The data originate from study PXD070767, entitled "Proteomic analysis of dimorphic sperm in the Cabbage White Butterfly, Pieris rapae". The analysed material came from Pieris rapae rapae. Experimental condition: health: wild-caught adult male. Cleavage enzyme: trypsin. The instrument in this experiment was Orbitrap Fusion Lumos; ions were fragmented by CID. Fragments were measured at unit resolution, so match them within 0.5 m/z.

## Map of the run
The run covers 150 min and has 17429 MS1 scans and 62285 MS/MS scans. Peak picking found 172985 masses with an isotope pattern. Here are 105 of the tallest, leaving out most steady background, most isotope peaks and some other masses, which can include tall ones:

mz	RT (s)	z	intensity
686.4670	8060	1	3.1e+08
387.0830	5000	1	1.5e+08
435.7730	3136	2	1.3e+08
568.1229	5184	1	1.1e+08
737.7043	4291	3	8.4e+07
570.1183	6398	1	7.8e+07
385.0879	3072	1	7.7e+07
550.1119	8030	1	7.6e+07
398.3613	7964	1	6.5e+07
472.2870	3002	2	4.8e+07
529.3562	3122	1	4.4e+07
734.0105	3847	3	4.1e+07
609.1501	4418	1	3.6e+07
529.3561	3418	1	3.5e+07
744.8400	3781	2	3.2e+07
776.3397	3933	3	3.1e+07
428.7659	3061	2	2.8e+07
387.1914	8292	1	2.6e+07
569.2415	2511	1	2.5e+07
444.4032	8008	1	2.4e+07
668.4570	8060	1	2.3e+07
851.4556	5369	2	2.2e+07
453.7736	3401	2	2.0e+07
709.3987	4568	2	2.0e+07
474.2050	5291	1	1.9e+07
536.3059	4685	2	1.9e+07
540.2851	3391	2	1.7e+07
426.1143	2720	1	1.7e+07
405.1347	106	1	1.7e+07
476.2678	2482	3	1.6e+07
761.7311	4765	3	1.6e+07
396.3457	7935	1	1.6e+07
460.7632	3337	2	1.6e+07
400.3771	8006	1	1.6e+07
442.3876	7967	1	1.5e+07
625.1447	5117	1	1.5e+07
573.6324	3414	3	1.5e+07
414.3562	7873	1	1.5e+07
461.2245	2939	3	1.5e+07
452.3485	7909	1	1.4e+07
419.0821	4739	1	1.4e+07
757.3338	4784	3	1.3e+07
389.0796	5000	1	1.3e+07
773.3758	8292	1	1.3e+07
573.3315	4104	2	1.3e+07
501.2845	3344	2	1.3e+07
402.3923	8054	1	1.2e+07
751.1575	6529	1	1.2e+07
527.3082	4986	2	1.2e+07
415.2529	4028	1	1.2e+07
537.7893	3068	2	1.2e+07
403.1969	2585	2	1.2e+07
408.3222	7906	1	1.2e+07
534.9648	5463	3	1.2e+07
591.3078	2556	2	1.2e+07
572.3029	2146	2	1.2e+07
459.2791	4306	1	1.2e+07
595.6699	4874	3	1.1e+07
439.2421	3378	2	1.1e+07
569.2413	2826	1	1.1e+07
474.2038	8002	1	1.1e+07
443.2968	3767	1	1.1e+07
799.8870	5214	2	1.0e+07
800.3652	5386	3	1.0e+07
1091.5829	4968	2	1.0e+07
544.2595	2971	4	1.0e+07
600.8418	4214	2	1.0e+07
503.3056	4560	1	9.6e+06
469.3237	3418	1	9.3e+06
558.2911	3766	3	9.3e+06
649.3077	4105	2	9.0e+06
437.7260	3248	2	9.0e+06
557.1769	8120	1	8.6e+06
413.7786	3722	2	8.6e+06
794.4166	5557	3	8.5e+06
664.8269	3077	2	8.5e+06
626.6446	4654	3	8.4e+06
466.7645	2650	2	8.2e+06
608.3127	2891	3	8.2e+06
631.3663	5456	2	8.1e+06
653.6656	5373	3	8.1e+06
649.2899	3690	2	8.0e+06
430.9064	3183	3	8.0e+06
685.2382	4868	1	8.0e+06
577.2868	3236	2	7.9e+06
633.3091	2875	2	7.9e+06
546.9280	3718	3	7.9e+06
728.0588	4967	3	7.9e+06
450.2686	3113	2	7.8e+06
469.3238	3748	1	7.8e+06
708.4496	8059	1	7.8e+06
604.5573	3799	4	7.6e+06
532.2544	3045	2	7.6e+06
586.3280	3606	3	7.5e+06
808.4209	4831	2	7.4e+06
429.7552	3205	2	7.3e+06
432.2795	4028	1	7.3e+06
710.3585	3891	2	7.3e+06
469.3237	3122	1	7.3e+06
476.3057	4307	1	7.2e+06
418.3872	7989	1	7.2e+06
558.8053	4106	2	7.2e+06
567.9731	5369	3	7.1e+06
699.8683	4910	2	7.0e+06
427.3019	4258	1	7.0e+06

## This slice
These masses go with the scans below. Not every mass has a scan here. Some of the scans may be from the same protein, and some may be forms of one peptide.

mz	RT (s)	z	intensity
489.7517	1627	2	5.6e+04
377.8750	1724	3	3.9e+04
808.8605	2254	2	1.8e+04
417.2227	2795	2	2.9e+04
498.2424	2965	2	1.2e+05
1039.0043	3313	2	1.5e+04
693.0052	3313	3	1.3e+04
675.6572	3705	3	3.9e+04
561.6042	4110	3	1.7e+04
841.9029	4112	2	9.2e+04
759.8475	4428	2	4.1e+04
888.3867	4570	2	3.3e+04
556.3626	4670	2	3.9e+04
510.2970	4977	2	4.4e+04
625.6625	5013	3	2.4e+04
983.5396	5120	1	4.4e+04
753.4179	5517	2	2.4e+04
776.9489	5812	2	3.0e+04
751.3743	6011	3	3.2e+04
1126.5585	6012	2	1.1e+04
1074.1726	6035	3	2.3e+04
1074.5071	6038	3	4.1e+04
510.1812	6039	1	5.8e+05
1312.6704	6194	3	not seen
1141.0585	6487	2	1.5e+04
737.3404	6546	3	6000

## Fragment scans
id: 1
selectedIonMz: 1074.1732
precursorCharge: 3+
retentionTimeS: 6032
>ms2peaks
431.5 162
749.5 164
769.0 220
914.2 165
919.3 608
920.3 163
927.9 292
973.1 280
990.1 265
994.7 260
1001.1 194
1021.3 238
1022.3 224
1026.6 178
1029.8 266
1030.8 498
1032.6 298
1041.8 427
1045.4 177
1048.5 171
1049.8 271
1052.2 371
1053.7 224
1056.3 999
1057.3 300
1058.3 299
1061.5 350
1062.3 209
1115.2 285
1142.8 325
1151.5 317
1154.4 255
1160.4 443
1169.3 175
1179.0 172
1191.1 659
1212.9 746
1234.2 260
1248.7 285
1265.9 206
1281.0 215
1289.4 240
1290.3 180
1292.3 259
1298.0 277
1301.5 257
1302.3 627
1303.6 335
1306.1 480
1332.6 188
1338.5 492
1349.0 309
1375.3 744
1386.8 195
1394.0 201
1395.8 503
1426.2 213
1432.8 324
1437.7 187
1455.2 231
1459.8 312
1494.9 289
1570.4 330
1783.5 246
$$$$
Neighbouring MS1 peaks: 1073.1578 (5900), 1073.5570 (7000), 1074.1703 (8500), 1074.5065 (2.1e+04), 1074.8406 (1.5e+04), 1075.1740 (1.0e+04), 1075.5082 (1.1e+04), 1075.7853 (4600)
Fragment ions:
919.3: y9
1032.6: y10 +L
1160.4: y11 +Q
1289.4: y12 +E
1301.5: y23^2+
1375.3: y24^2+ +F
1432.8: y25^2+ +D
1437.7: b13
1030.8: b18^2+
1151.5: b20^2+ +QL
1459.8: b26^2+
1494.9: b27^2+ +A
1338.5: b12 or b24^2+
920.3: y9 M+1
1290.3: y12 M+1
Candidate sequences: {"AAVDDFPLC[Carbamidomethyl]VHLVSDEYEQLSSEALEAGR": "90%"}

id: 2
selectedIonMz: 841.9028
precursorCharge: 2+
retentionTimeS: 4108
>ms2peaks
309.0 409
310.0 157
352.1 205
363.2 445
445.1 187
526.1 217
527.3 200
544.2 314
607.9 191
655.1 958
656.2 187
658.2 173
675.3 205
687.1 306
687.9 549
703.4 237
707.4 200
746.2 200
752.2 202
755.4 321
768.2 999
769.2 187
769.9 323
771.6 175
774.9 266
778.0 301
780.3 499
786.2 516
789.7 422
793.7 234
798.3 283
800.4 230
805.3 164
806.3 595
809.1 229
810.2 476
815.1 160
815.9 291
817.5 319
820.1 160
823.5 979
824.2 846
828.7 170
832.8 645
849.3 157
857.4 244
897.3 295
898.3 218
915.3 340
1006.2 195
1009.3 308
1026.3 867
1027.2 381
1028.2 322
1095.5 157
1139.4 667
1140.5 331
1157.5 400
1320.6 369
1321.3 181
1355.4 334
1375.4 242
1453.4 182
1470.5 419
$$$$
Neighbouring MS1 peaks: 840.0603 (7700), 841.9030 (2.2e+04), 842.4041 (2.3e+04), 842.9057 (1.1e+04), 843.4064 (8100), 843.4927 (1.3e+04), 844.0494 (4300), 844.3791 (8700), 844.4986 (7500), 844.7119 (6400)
Fragment ions:
363.2: y3 +SEK
655.1: y5 +EY
768.2: y6 +I
897.3: y7 +E
1026.3: y8 +E
1139.4: y9 +L
1355.4: y11 +SE
1470.5: y12 +D
544.2: b5
786.2: b7 +LE
915.3: b8 +E
1157.5: b10 +IE
1320.6: b11 +Y
1453.4: y12-NH3
526.1: y4 or b5-H2O
832.8: precursor-H2O^2+
656.2: y5 M+1
769.2: y6 M+1
898.3: y7 M+1
1027.2: y8 M+1
1140.5: y9 M+1
Candidate sequences: {"IVDSELEEIEYSEK": "99%"}

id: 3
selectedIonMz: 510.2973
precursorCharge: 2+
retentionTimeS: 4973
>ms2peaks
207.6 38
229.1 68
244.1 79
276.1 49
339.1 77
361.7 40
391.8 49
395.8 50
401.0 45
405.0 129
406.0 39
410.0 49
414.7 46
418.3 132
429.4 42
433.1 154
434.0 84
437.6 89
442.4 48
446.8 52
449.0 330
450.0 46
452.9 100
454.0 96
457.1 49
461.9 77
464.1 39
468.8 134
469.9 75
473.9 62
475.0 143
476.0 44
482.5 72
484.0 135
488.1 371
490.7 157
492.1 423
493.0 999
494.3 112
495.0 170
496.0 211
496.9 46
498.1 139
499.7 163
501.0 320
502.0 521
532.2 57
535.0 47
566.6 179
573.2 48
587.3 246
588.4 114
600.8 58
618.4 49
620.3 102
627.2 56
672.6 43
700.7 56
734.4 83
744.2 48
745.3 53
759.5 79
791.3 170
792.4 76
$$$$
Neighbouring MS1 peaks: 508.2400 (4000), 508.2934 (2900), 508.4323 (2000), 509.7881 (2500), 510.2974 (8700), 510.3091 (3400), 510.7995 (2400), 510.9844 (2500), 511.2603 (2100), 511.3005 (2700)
Fragment ions:
276.1: y2 +TR
488.1: y4 +VL
587.3: y5 +V
734.4: y6 +F
791.3: y7 +G
452.9: y8^2+ +L
229.1: b2 +DL
433.1: b4 +GF
532.2: b5 +V
744.2: b7 +VL
501.0: precursor-H2O^2+
502.0: precursor-NH3^2+
588.4: y5 M+1
792.4: y7 M+1
Candidate sequences: {"DLGFVVLTR": "99%"}

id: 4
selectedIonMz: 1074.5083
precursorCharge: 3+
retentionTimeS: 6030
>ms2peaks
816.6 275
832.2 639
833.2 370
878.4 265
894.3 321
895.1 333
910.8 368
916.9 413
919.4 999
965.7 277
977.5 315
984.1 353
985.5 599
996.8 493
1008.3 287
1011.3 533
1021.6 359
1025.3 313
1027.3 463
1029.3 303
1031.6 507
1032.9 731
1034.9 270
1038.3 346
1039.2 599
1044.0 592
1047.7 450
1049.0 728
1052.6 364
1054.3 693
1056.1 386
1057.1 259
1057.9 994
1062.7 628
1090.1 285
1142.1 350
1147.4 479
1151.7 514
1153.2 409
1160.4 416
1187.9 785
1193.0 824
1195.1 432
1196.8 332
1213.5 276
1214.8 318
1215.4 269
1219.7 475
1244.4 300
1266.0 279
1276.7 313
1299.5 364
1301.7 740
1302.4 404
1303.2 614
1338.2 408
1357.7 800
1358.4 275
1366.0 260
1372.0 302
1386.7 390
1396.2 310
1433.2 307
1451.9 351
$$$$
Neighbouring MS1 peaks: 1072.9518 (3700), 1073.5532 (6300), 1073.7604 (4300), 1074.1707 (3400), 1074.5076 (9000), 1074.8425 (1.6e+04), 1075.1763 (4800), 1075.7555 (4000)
Fragment ions:
832.2: y8
919.4: y9 +S
1160.4: y11 +QL
1196.8: y21^2+
1301.7: y23^2+ +PL
1151.7: b20^2+
1195.1: b21^2+ +S
1303.2: b23^2+ +SE
1366.0: y24-H2O^2+
833.2: y8 M+1
Candidate sequences: {"AAVDDFPLC[Carbamidomethyl]VHLVSDEYEQLSSEALEAGR with an M+1 precursor": "85%"}

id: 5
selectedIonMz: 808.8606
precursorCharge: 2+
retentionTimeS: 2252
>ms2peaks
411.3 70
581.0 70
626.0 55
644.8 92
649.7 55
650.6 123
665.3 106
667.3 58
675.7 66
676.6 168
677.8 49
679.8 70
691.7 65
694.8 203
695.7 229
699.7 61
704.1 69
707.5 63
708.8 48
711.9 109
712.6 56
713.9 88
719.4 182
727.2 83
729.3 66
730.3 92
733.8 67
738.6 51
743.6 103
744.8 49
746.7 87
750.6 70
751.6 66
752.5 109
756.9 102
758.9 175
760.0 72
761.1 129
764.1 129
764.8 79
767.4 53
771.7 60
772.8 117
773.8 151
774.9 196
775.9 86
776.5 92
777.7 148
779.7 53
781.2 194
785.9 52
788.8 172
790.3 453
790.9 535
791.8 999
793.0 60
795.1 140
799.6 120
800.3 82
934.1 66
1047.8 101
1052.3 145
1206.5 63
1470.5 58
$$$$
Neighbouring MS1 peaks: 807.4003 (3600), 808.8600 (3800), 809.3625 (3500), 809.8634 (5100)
Fragment ions:
411.3: y3 +YTK
667.3: y5 +QQ
1206.5: b10
1470.5: b12 +YT
Candidate sequences: {"DGYTEQQQQQYTK": "90%"}

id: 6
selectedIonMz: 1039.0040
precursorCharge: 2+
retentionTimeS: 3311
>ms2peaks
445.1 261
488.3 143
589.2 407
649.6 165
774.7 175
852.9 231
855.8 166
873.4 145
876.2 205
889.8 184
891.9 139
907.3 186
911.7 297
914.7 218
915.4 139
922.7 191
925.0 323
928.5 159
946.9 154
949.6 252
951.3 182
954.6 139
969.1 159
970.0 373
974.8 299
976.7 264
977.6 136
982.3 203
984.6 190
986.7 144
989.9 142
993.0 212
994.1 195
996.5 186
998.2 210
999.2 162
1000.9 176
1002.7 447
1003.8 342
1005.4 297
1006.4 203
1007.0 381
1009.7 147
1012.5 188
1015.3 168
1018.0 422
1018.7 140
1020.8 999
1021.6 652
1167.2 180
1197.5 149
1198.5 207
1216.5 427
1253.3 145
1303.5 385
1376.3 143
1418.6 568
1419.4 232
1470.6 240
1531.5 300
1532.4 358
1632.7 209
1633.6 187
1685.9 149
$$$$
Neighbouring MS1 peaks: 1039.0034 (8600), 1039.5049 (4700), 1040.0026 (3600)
Fragment ions:
488.3: y4
589.2: y5 +T
1005.4: y9
1216.5: y11 +PN
1303.5: y12 +S
1418.6: y13 +D
1531.5: y14 +I
1632.7: y15 +T
445.1: b5
1198.5: y11-H2O
1470.6: b15-H2O
1006.4: y9 M+1
1419.4: y13 M+1
1532.4: y14 M+1
1633.6: y15 M+1
Candidate sequences: {"SSGNVTIDSPNETSVTINNK": "90%"}

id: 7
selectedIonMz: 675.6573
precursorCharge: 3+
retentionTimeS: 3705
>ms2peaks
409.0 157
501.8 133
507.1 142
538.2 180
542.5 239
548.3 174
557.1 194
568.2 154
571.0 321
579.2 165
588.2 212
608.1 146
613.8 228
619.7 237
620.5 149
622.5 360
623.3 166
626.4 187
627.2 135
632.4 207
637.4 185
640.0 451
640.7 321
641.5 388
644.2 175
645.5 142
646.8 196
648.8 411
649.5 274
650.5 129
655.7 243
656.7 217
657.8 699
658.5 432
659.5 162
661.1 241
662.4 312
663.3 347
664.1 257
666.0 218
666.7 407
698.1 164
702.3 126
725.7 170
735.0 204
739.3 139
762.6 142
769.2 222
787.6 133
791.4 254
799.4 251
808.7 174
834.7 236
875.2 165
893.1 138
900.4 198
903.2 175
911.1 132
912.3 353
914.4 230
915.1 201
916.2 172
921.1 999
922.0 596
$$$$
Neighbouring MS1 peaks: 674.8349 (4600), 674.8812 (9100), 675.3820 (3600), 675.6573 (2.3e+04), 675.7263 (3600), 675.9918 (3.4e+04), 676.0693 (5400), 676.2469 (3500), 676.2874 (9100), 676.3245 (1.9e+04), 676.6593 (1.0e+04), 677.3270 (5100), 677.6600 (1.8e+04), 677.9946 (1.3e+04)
Fragment ions:
538.2: y4
698.1: y5 +C[Carbamidomethyl]
799.4: y6 +T
914.4: y7 +D
622.5: y10^2+ +ETV
735.0: y12^2+ +KP
791.4: y13^2+ +L
921.1: y16^2+ +GDS
Candidate sequences: {"ALGDSLKPETVDTC[Carbamidomethyl]ESFR": "99%"}

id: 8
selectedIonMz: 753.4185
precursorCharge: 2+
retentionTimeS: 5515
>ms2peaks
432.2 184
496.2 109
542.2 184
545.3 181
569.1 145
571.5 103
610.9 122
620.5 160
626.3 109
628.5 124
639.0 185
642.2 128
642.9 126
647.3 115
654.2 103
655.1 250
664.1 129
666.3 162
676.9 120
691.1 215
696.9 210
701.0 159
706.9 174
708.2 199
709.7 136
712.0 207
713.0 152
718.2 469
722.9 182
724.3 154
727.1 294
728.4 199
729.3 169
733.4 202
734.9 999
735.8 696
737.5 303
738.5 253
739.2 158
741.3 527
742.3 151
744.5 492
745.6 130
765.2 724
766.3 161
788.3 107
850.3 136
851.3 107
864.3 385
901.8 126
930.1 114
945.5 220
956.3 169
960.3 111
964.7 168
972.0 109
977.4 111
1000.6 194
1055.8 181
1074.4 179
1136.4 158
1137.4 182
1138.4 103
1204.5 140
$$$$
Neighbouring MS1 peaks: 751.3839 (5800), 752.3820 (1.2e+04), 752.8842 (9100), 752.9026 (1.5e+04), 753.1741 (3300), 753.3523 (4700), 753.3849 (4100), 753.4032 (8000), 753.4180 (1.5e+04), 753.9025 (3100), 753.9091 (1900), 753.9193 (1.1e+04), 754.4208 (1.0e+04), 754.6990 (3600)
Fragment ions:
432.2: y4
545.3: y5 +I
708.2: y6 +Y
765.2: y7 +G
864.3: y8 +V
977.4: y9 +L
610.9: y11^2+ +NE
718.2: y13^2+ +TL
642.2: b6
741.3: b7 +V
1074.4: b10 +GYI
744.5: precursor-H2O^2+
742.3: b7 M+1
766.3: y7 M+1
Candidate sequences: {"ATLNELVGYITVGR": "99%"}

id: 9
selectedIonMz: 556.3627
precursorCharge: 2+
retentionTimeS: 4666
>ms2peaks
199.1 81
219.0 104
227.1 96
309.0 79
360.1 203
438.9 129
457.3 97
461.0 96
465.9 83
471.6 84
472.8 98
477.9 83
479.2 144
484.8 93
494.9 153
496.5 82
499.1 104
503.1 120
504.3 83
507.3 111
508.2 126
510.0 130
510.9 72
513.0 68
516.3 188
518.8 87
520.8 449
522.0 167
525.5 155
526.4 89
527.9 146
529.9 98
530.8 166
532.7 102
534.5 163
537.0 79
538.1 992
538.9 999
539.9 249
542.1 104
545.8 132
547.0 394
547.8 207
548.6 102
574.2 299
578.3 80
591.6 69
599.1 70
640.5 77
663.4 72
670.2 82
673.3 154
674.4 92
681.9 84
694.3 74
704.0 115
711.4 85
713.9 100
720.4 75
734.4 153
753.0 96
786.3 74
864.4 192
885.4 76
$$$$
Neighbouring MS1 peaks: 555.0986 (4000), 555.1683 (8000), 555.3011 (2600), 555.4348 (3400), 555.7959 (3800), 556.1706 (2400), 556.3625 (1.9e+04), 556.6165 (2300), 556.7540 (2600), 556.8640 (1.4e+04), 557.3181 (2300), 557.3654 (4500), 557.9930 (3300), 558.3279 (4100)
Fragment ions:
360.1: y3 +GQR
574.2: y5 +TI
673.3: y6 +V
786.3: y7 +L
885.4: y8 +V
227.1: b2 +IL
538.1: b5 +VLV
734.4: b7-H2O
199.1: a2
547.0: precursor-H2O^2+
Candidate sequences: {"ILVLVTIGQR": "99%"}

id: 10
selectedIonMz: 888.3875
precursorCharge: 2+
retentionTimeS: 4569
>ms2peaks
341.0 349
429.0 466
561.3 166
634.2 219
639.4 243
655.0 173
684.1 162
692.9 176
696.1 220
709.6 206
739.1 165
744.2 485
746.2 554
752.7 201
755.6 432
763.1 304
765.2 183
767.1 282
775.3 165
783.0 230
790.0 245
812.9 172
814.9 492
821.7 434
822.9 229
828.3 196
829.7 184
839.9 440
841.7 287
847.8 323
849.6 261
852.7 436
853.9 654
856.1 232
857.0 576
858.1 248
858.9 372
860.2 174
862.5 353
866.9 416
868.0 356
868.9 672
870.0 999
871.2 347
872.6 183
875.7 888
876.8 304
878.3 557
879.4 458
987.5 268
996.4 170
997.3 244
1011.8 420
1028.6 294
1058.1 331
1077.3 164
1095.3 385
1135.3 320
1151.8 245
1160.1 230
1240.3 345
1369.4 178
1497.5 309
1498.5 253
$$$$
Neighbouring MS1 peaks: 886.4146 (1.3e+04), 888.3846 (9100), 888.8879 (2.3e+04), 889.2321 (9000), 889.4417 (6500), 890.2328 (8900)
Fragment ions:
639.4: y5
996.4: y8 +DEI
1497.5: y12
634.2: b5-NH3
1498.5: y12 M+1
Candidate sequences: {"MFEENEDEITDLYK": "90%"}

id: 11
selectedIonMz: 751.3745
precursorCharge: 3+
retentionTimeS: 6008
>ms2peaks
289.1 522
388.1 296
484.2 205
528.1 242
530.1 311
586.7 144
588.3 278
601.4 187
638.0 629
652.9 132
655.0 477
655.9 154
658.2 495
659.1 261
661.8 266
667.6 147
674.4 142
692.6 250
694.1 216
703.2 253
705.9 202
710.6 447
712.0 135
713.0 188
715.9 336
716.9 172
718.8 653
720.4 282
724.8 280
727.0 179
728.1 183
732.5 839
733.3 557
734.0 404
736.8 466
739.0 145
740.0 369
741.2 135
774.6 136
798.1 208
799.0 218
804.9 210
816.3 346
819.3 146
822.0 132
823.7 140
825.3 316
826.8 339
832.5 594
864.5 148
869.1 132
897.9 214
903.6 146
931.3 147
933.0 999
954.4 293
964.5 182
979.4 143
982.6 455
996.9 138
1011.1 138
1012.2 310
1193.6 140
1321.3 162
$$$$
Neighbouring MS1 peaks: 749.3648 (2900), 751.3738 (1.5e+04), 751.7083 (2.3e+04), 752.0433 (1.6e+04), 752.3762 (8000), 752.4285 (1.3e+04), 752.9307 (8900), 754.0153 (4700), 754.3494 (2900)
Fragment ions:
289.1: y3 +GGR
388.1: y4 +V
601.4: y6 +NV
658.2: y7 +G
931.3: y9 +C[Carbamidomethyl]L
530.1: y10^2+ +Q
586.7: y11^2+ +L
718.8: y13^2+ +YT
832.5: y16^2+ +GGL
954.4: y18^2+ +PF
703.2: b7
816.3: b8 +L
979.4: b9 +Y
1193.6: b11 +TL
661.8: b12^2+ +Q
798.1: b14^2+ +C[Carbamidomethyl]L
826.8: b15^2+ +G
933.0: b17^2+ +NV
982.6: b18^2+ +V
1011.1: b19^2+ +G
588.3: b11-H2O^2+
732.5: b13-H2O^2+
659.1: y7 M+1
Candidate sequences: {"ETNPFGGLYTLQC[Carbamidomethyl]LGNVVGGR": "99%"}

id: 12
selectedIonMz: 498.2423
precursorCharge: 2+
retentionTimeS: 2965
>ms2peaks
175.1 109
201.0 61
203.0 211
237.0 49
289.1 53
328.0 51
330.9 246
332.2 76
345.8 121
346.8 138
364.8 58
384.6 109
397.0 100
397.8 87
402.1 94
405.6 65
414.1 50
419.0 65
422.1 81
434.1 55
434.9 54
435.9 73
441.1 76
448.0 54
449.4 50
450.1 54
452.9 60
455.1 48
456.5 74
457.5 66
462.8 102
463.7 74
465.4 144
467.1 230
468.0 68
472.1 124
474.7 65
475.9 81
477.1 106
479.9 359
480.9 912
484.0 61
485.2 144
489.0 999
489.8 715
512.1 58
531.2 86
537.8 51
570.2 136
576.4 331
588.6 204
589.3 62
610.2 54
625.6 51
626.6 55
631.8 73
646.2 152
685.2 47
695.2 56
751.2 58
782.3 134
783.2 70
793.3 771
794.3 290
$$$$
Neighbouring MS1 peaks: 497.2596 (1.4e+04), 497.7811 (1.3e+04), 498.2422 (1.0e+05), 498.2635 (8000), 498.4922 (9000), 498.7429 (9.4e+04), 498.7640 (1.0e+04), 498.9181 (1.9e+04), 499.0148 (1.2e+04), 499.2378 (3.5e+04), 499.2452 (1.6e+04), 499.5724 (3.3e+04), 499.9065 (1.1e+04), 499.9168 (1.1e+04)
Fragment ions:
289.1: y2 +NR
402.1: y3 +L
531.2: y4 +E
646.2: y5 +D
793.3: y6 +F
397.0: y6^2+
203.0: b2 +TT
332.2: b3-H2O
175.1: y1 or a2
489.0: precursor-H2O^2+
794.3: y6 M+1
Candidate sequences: {"TTFDELNR": "98%"}

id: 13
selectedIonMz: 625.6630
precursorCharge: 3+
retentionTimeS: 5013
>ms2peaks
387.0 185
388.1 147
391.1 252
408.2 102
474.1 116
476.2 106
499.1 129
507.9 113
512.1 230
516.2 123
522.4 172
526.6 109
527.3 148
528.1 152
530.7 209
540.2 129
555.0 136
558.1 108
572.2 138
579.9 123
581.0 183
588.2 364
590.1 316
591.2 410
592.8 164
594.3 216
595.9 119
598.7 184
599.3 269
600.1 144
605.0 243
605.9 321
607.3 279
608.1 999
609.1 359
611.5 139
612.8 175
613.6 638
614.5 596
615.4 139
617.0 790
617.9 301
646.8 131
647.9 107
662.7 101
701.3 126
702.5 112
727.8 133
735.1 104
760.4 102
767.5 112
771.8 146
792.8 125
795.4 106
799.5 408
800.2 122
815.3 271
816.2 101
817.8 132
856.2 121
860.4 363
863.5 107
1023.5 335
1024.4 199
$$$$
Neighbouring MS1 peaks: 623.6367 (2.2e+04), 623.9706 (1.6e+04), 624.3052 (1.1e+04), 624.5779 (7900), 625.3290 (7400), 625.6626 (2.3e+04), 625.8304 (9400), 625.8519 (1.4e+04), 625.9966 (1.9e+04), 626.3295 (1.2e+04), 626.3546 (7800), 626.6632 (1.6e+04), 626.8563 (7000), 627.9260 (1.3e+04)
Fragment ions:
588.2: y5
701.3: y6 +L
799.5: y14^2+
474.1: b8^2+
530.7: b9^2+ +L
Candidate sequences: {"YNTFHLGNLNLDNLVK": "75%"}

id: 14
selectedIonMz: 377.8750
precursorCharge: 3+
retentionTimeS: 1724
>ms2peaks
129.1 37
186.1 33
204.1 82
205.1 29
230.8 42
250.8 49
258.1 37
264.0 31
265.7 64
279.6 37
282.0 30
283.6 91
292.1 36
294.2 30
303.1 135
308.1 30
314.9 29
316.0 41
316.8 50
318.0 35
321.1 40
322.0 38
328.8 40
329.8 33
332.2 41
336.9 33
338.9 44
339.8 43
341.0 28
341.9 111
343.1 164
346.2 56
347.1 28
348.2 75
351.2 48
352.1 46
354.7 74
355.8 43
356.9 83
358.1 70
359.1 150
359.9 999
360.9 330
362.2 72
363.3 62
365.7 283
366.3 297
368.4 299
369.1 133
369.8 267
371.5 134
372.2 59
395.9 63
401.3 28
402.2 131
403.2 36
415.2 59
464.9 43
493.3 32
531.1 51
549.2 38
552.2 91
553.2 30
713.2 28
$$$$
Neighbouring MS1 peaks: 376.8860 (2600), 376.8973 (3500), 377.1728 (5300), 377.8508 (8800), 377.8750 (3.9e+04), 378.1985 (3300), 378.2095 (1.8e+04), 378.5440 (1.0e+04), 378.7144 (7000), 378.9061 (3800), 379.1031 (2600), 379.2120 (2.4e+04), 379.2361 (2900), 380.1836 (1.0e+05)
Fragment ions:
204.1: y2 +GK
303.1: y3 +V
402.2: y4 +V
531.1: y5 +E
359.9: y7^2+ +ST
365.7: b6^2+
403.2: y4 M+1
Candidate sequences: {"KHFSTEVVGK": "99%"}

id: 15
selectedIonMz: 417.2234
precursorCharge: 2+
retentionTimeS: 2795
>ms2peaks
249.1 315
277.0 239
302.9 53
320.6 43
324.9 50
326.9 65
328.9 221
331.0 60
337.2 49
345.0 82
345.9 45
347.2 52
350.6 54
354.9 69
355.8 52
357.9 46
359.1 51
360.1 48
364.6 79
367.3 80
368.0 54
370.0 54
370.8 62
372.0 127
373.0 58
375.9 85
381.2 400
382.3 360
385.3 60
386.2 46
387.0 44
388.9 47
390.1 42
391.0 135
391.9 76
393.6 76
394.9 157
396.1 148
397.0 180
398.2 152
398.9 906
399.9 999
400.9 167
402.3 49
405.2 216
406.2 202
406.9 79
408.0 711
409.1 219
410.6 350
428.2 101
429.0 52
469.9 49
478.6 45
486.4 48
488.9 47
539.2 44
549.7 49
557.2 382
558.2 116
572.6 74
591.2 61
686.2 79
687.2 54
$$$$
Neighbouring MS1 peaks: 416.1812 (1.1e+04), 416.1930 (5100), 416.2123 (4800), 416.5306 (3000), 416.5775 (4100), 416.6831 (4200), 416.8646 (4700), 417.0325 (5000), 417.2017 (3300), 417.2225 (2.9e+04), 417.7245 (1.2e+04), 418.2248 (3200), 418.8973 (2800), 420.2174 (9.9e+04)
Fragment ions:
428.2: y4
557.2: y5 +E
277.0: b2 +FE
249.1: a2
408.0: precursor-H2O^2+
558.2: y5 M+1
Candidate sequences: {"FEEPLAK": "95%"}

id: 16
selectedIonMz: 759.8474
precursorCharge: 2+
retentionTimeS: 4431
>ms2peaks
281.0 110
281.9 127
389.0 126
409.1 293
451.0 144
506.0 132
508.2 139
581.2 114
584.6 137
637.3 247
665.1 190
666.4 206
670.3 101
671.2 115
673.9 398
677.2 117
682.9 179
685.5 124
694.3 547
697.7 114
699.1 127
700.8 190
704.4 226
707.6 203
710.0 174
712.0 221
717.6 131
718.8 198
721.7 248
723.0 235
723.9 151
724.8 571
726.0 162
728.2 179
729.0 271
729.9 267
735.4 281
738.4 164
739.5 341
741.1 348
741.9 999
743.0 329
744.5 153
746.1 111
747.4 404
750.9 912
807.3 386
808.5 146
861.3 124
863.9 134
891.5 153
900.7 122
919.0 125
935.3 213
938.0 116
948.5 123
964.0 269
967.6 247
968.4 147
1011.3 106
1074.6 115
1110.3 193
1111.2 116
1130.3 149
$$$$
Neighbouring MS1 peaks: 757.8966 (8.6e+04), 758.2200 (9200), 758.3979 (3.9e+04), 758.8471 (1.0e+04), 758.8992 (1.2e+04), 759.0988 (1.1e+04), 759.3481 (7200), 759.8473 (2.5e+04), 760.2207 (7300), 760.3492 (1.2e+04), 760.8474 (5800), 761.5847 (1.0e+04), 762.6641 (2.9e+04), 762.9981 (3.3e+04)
Fragment ions:
409.1: y3 +FSR
508.2: y4 +V
637.3: y5 +E
694.3: y6 +G
807.3: y7 +L
1130.3: y9 +YC[Carbamidomethyl]
673.9: y11^2+ +TD
389.0: b4
1011.3: b9
1110.3: b10 +V
750.9: precursor-H2O^2+
808.5: y7 M+1
1111.2: b10 M+1
Candidate sequences: {"TATDYC[Carbamidomethyl]LGEVFSR": "99%"}

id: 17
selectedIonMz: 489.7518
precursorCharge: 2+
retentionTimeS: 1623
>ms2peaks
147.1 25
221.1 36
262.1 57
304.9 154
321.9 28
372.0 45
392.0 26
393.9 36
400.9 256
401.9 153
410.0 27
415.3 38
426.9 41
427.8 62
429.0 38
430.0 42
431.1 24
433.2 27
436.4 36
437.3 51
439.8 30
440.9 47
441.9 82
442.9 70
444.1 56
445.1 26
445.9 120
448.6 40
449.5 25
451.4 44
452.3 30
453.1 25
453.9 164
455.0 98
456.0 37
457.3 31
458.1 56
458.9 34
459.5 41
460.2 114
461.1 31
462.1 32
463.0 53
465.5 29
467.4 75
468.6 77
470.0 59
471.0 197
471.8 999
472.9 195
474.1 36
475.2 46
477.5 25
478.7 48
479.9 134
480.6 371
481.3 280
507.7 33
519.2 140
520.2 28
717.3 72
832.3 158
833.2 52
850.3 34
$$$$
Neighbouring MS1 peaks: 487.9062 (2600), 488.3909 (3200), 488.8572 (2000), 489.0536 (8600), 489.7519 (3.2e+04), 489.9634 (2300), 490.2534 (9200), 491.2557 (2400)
Fragment ions:
147.1: y1 +K
262.1: y2 +D
460.2: y4 +PT
372.0: b3 +RNT
519.2: b4 +F
717.3: b6 +PT
832.3: b7 +D
480.6: precursor-H2O^2+
461.1: y4 M+1
520.2: b4 M+1
833.2: b7 M+1
Candidate sequences: {"RNTFPTDK": "35%"}

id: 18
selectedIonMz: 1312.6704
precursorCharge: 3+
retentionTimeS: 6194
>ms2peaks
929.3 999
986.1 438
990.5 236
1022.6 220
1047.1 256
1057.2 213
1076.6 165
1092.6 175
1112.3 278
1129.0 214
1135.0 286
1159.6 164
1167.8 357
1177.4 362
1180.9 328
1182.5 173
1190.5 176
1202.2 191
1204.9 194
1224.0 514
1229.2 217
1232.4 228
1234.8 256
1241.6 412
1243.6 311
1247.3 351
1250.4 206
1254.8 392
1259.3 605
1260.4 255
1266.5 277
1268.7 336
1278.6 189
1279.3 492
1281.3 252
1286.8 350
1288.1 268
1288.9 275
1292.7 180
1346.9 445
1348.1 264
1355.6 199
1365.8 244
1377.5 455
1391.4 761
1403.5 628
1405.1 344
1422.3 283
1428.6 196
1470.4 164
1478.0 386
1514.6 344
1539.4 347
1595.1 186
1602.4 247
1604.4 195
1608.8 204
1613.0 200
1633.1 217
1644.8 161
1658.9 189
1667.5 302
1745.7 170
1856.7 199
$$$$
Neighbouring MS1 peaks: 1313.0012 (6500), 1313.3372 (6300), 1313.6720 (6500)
Fragment ions:
1856.7: y17
1403.5: y26^2+
1539.4: y29^2+ +DGV
1667.5: y31^2+ +QQ
1180.9: b22^2+
1229.2: b23^2+ +P
1278.6: b24^2+ +V
Candidate sequences: {"EAQC[Carbamidomethyl]LQQDGVLPTVTLVLIPSPPVAHVDDDPWTAPR with an M+1 precursor": "25%"}

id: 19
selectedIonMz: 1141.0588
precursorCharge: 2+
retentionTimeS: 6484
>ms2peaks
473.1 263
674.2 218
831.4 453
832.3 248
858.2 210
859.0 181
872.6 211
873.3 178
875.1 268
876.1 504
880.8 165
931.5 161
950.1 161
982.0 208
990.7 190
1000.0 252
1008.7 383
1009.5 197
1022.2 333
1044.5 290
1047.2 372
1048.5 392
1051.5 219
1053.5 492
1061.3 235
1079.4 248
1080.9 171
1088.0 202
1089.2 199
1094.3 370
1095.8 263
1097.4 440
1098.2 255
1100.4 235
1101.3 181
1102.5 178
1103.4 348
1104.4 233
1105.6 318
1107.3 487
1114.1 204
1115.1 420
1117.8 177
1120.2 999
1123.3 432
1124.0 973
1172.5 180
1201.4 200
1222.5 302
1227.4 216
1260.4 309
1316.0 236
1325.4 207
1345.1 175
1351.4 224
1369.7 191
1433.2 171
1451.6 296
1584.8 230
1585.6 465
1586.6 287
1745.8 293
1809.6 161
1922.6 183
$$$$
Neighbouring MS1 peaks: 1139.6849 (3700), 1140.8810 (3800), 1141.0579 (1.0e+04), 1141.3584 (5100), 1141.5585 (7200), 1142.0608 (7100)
Fragment ions:
473.1: y4
831.4: y8
1172.5: y11 +ELV
1584.8: y15
1022.2: b8
1351.4: b11 +SEL
832.3: y8 M+1
Candidate sequences: {"FLFEC[Carbamidomethyl]PDISELVSAAEIANR": "60%"}

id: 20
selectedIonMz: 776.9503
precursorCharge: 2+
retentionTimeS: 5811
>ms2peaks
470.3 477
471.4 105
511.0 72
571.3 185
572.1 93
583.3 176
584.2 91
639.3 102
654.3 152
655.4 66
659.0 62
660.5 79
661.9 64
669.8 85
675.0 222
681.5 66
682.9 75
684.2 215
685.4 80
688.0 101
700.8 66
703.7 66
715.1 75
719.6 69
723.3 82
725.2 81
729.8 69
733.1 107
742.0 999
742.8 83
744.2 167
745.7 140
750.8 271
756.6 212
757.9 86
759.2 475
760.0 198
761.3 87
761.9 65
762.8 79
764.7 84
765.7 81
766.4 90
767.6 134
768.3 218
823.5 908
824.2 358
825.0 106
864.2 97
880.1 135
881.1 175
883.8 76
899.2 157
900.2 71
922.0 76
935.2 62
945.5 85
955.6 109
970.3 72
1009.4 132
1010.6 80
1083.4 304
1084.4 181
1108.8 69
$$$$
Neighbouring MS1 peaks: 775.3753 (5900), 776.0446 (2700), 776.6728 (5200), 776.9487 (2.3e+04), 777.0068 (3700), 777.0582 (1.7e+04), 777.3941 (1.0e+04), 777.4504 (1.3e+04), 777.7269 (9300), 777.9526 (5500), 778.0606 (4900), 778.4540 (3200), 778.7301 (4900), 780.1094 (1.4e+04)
Fragment ions:
470.3: y4
583.3: y5 +L
654.3: y6 +A
767.6: y7 +L
1009.4: y9 +EL
1108.8: y10 +V
899.2: b8
970.3: b9 +A
1083.4: b10 +L
471.4: y4 M+1
584.2: y5 M+1
655.4: y6 M+1
900.2: b8 M+1
1010.6: y9 M+1
1084.4: b10 M+1
Candidate sequences: {"NSQDVELLALPLLK": "99%"}

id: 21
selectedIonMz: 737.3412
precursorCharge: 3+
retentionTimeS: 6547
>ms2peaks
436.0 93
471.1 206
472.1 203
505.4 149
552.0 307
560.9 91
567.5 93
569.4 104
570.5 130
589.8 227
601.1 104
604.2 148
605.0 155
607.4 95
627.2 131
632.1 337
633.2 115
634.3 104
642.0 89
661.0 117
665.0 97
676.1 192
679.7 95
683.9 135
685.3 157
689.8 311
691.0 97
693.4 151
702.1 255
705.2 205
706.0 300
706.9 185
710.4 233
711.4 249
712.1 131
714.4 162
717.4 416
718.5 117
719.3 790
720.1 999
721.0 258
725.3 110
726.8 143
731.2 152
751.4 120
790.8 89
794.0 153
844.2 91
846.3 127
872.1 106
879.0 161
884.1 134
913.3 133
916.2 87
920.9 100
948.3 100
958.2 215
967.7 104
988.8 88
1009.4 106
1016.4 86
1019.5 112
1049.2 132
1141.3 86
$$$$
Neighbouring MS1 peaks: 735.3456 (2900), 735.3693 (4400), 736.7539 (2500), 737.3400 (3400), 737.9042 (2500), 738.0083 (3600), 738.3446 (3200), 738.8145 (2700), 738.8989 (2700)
Fragment ions:
632.1: y5
731.2: y6 +V
846.3: y7 +D
1009.4: y8 +Y
505.4: y8^2+
627.2: y10^2+ +LM
601.1: b9^2+
967.7: b15^2+ or y15^2+
633.2: y5 M+1
Candidate sequences: {"IYDELC[Carbamidomethyl]YLMYDVQDLTR": "90%"}

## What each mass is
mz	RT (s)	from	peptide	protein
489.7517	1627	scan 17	RNTFPTDK (only a guess)	E3 ubiquitin-protein ligase CBL (A0A9P0TZ10), if the peptide is right
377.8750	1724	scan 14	KHFSTEVVGK	Uncharacterized protein (A0A821PIT5)
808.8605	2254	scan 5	DGYTEQQQQQYTK	cAMP-dependent protein kinase catalytic subunit (A0A9P0WTP5)
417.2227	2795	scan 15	FEEPLAK	cAMP-dependent protein kinase catalytic subunit (A0A9P0WTP5)
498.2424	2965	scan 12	TTFDELNR	DUF3456 domain-containing protein (A0A9P0TC68)
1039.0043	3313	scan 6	SSGNVTIDSPNETSVTINNK	Sperm-associated antigen 17 (A0A821L6M2)
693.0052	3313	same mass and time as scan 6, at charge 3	SSGNVTIDSPNETSVTINNK	Sperm-associated antigen 17 (A0A821L6M2)
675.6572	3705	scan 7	ALGDSLKPETVDTC[Carbamidomethyl]ESFR	Sperm-associated antigen 17 (A0A821L6M2)
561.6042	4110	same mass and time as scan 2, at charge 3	IVDSELEEIEYSEK	Uncharacterized protein (A0A821PIT5)
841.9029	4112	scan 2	IVDSELEEIEYSEK	Uncharacterized protein (A0A821PIT5)
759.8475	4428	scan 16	TATDYC[Carbamidomethyl]LGEVFSR	Sperm-associated antigen 17 (A0A821L6M2)
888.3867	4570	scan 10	MFEENEDEITDLYK	DUF3456 domain-containing protein (A0A9P0TC68)
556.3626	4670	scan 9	ILVLVTIGQR	Uncharacterized protein (A0A821PIT5)
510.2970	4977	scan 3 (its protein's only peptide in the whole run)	DLGFVVLTR	Adenylate kinase 8-like (A0A9P0TXA5) (rests on one peptide)
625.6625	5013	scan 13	YNTFHLGNLNLDNLVK (uncertain)	Sperm-associated antigen 17 (A0A821L6M2), if the peptide is right
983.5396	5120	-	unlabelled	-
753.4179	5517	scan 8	ATLNELVGYITVGR	Serine/threonine protein phosphatase 2A regulatory subunit (A0A9P0TGN6)
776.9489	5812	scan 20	NSQDVELLALPLLK	Serine/threonine protein phosphatase 2A regulatory subunit (A0A9P0TGN6)
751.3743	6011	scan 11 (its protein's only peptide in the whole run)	ETNPFGGLYTLQC[Carbamidomethyl]LGNVVGGR	Bleomycin hydrolase (A0A9P0TUL7) (rests on one peptide)
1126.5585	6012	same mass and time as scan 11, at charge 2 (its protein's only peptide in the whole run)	ETNPFGGLYTLQC[Carbamidomethyl]LGNVVGGR	Bleomycin hydrolase (A0A9P0TUL7) (rests on one peptide)
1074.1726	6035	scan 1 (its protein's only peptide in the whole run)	AAVDDFPLC[Carbamidomethyl]VHLVSDEYEQLSSEALEAGR	Large ribosomal subunit protein uL16 (A0A9P0WWQ7) (rests on one peptide)
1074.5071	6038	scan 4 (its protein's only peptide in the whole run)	AAVDDFPLC[Carbamidomethyl]VHLVSDEYEQLSSEALEAGR with an M+1 precursor	Large ribosomal subunit protein uL16 (A0A9P0WWQ7) (rests on one peptide)
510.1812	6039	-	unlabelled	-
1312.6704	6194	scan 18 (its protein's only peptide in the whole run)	EAQC[Carbamidomethyl]LQQDGVLPTVTLVLIPSPPVAHVDDDPWTAPR with an M+1 precursor (only a guess)	Adenylate kinase 8-like (A0A9P0TXA5), if the peptide is right (rests on one peptide)
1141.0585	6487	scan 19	FLFEC[Carbamidomethyl]PDISELVSAAEIANR (uncertain)	Sperm-associated antigen 17 (A0A821L6M2), if the peptide is right
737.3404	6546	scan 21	IYDELC[Carbamidomethyl]YLMYDVQDLTR	Sperm-associated antigen 17 (A0A821L6M2)

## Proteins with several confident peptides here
- Scans 2, 9 and 14: 3 peptides of Uncharacterized protein (PMACD_LOCUS3730, A0A821PIT5, Pieris macdunnoughi). These scans cover residues 23-32, 37-50 and 77-86 of its 128 residues.
- Scans 5 and 15: 2 peptides of cAMP-dependent protein kinase catalytic subunit (PIBRA_LOCUS287, A0A9P0WTP5, Pieris brassicae). These scans cover residues 28-40 and 161-167 of its 373 residues.
- Scans 6, 7, 16 and 21: 4 peptides of Sperm-associated antigen 17 (PMACD_LOCUS384, A0A821L6M2, Pieris macdunnoughi). These scans cover residues 327-343, 916-933, 1159-1171 and 1299-1318 of its 1774 residues. Scans 13 and 19 may belong here too.
- Scans 8 and 20: 2 peptides of Serine/threonine protein phosphatase 2A regulatory subunit (PIBRA_LOCUS8366, A0A9P0TGN6, Pieris brassicae). These scans cover residues 33-46 and 85-98 of its 455 residues.
- Scans 10 and 12: 2 peptides of DUF3456 domain-containing protein (PIBRA_LOCUS6216, A0A9P0TC68, Pieris brassicae). These scans cover residues 33-40 and 141-154 of its 236 residues.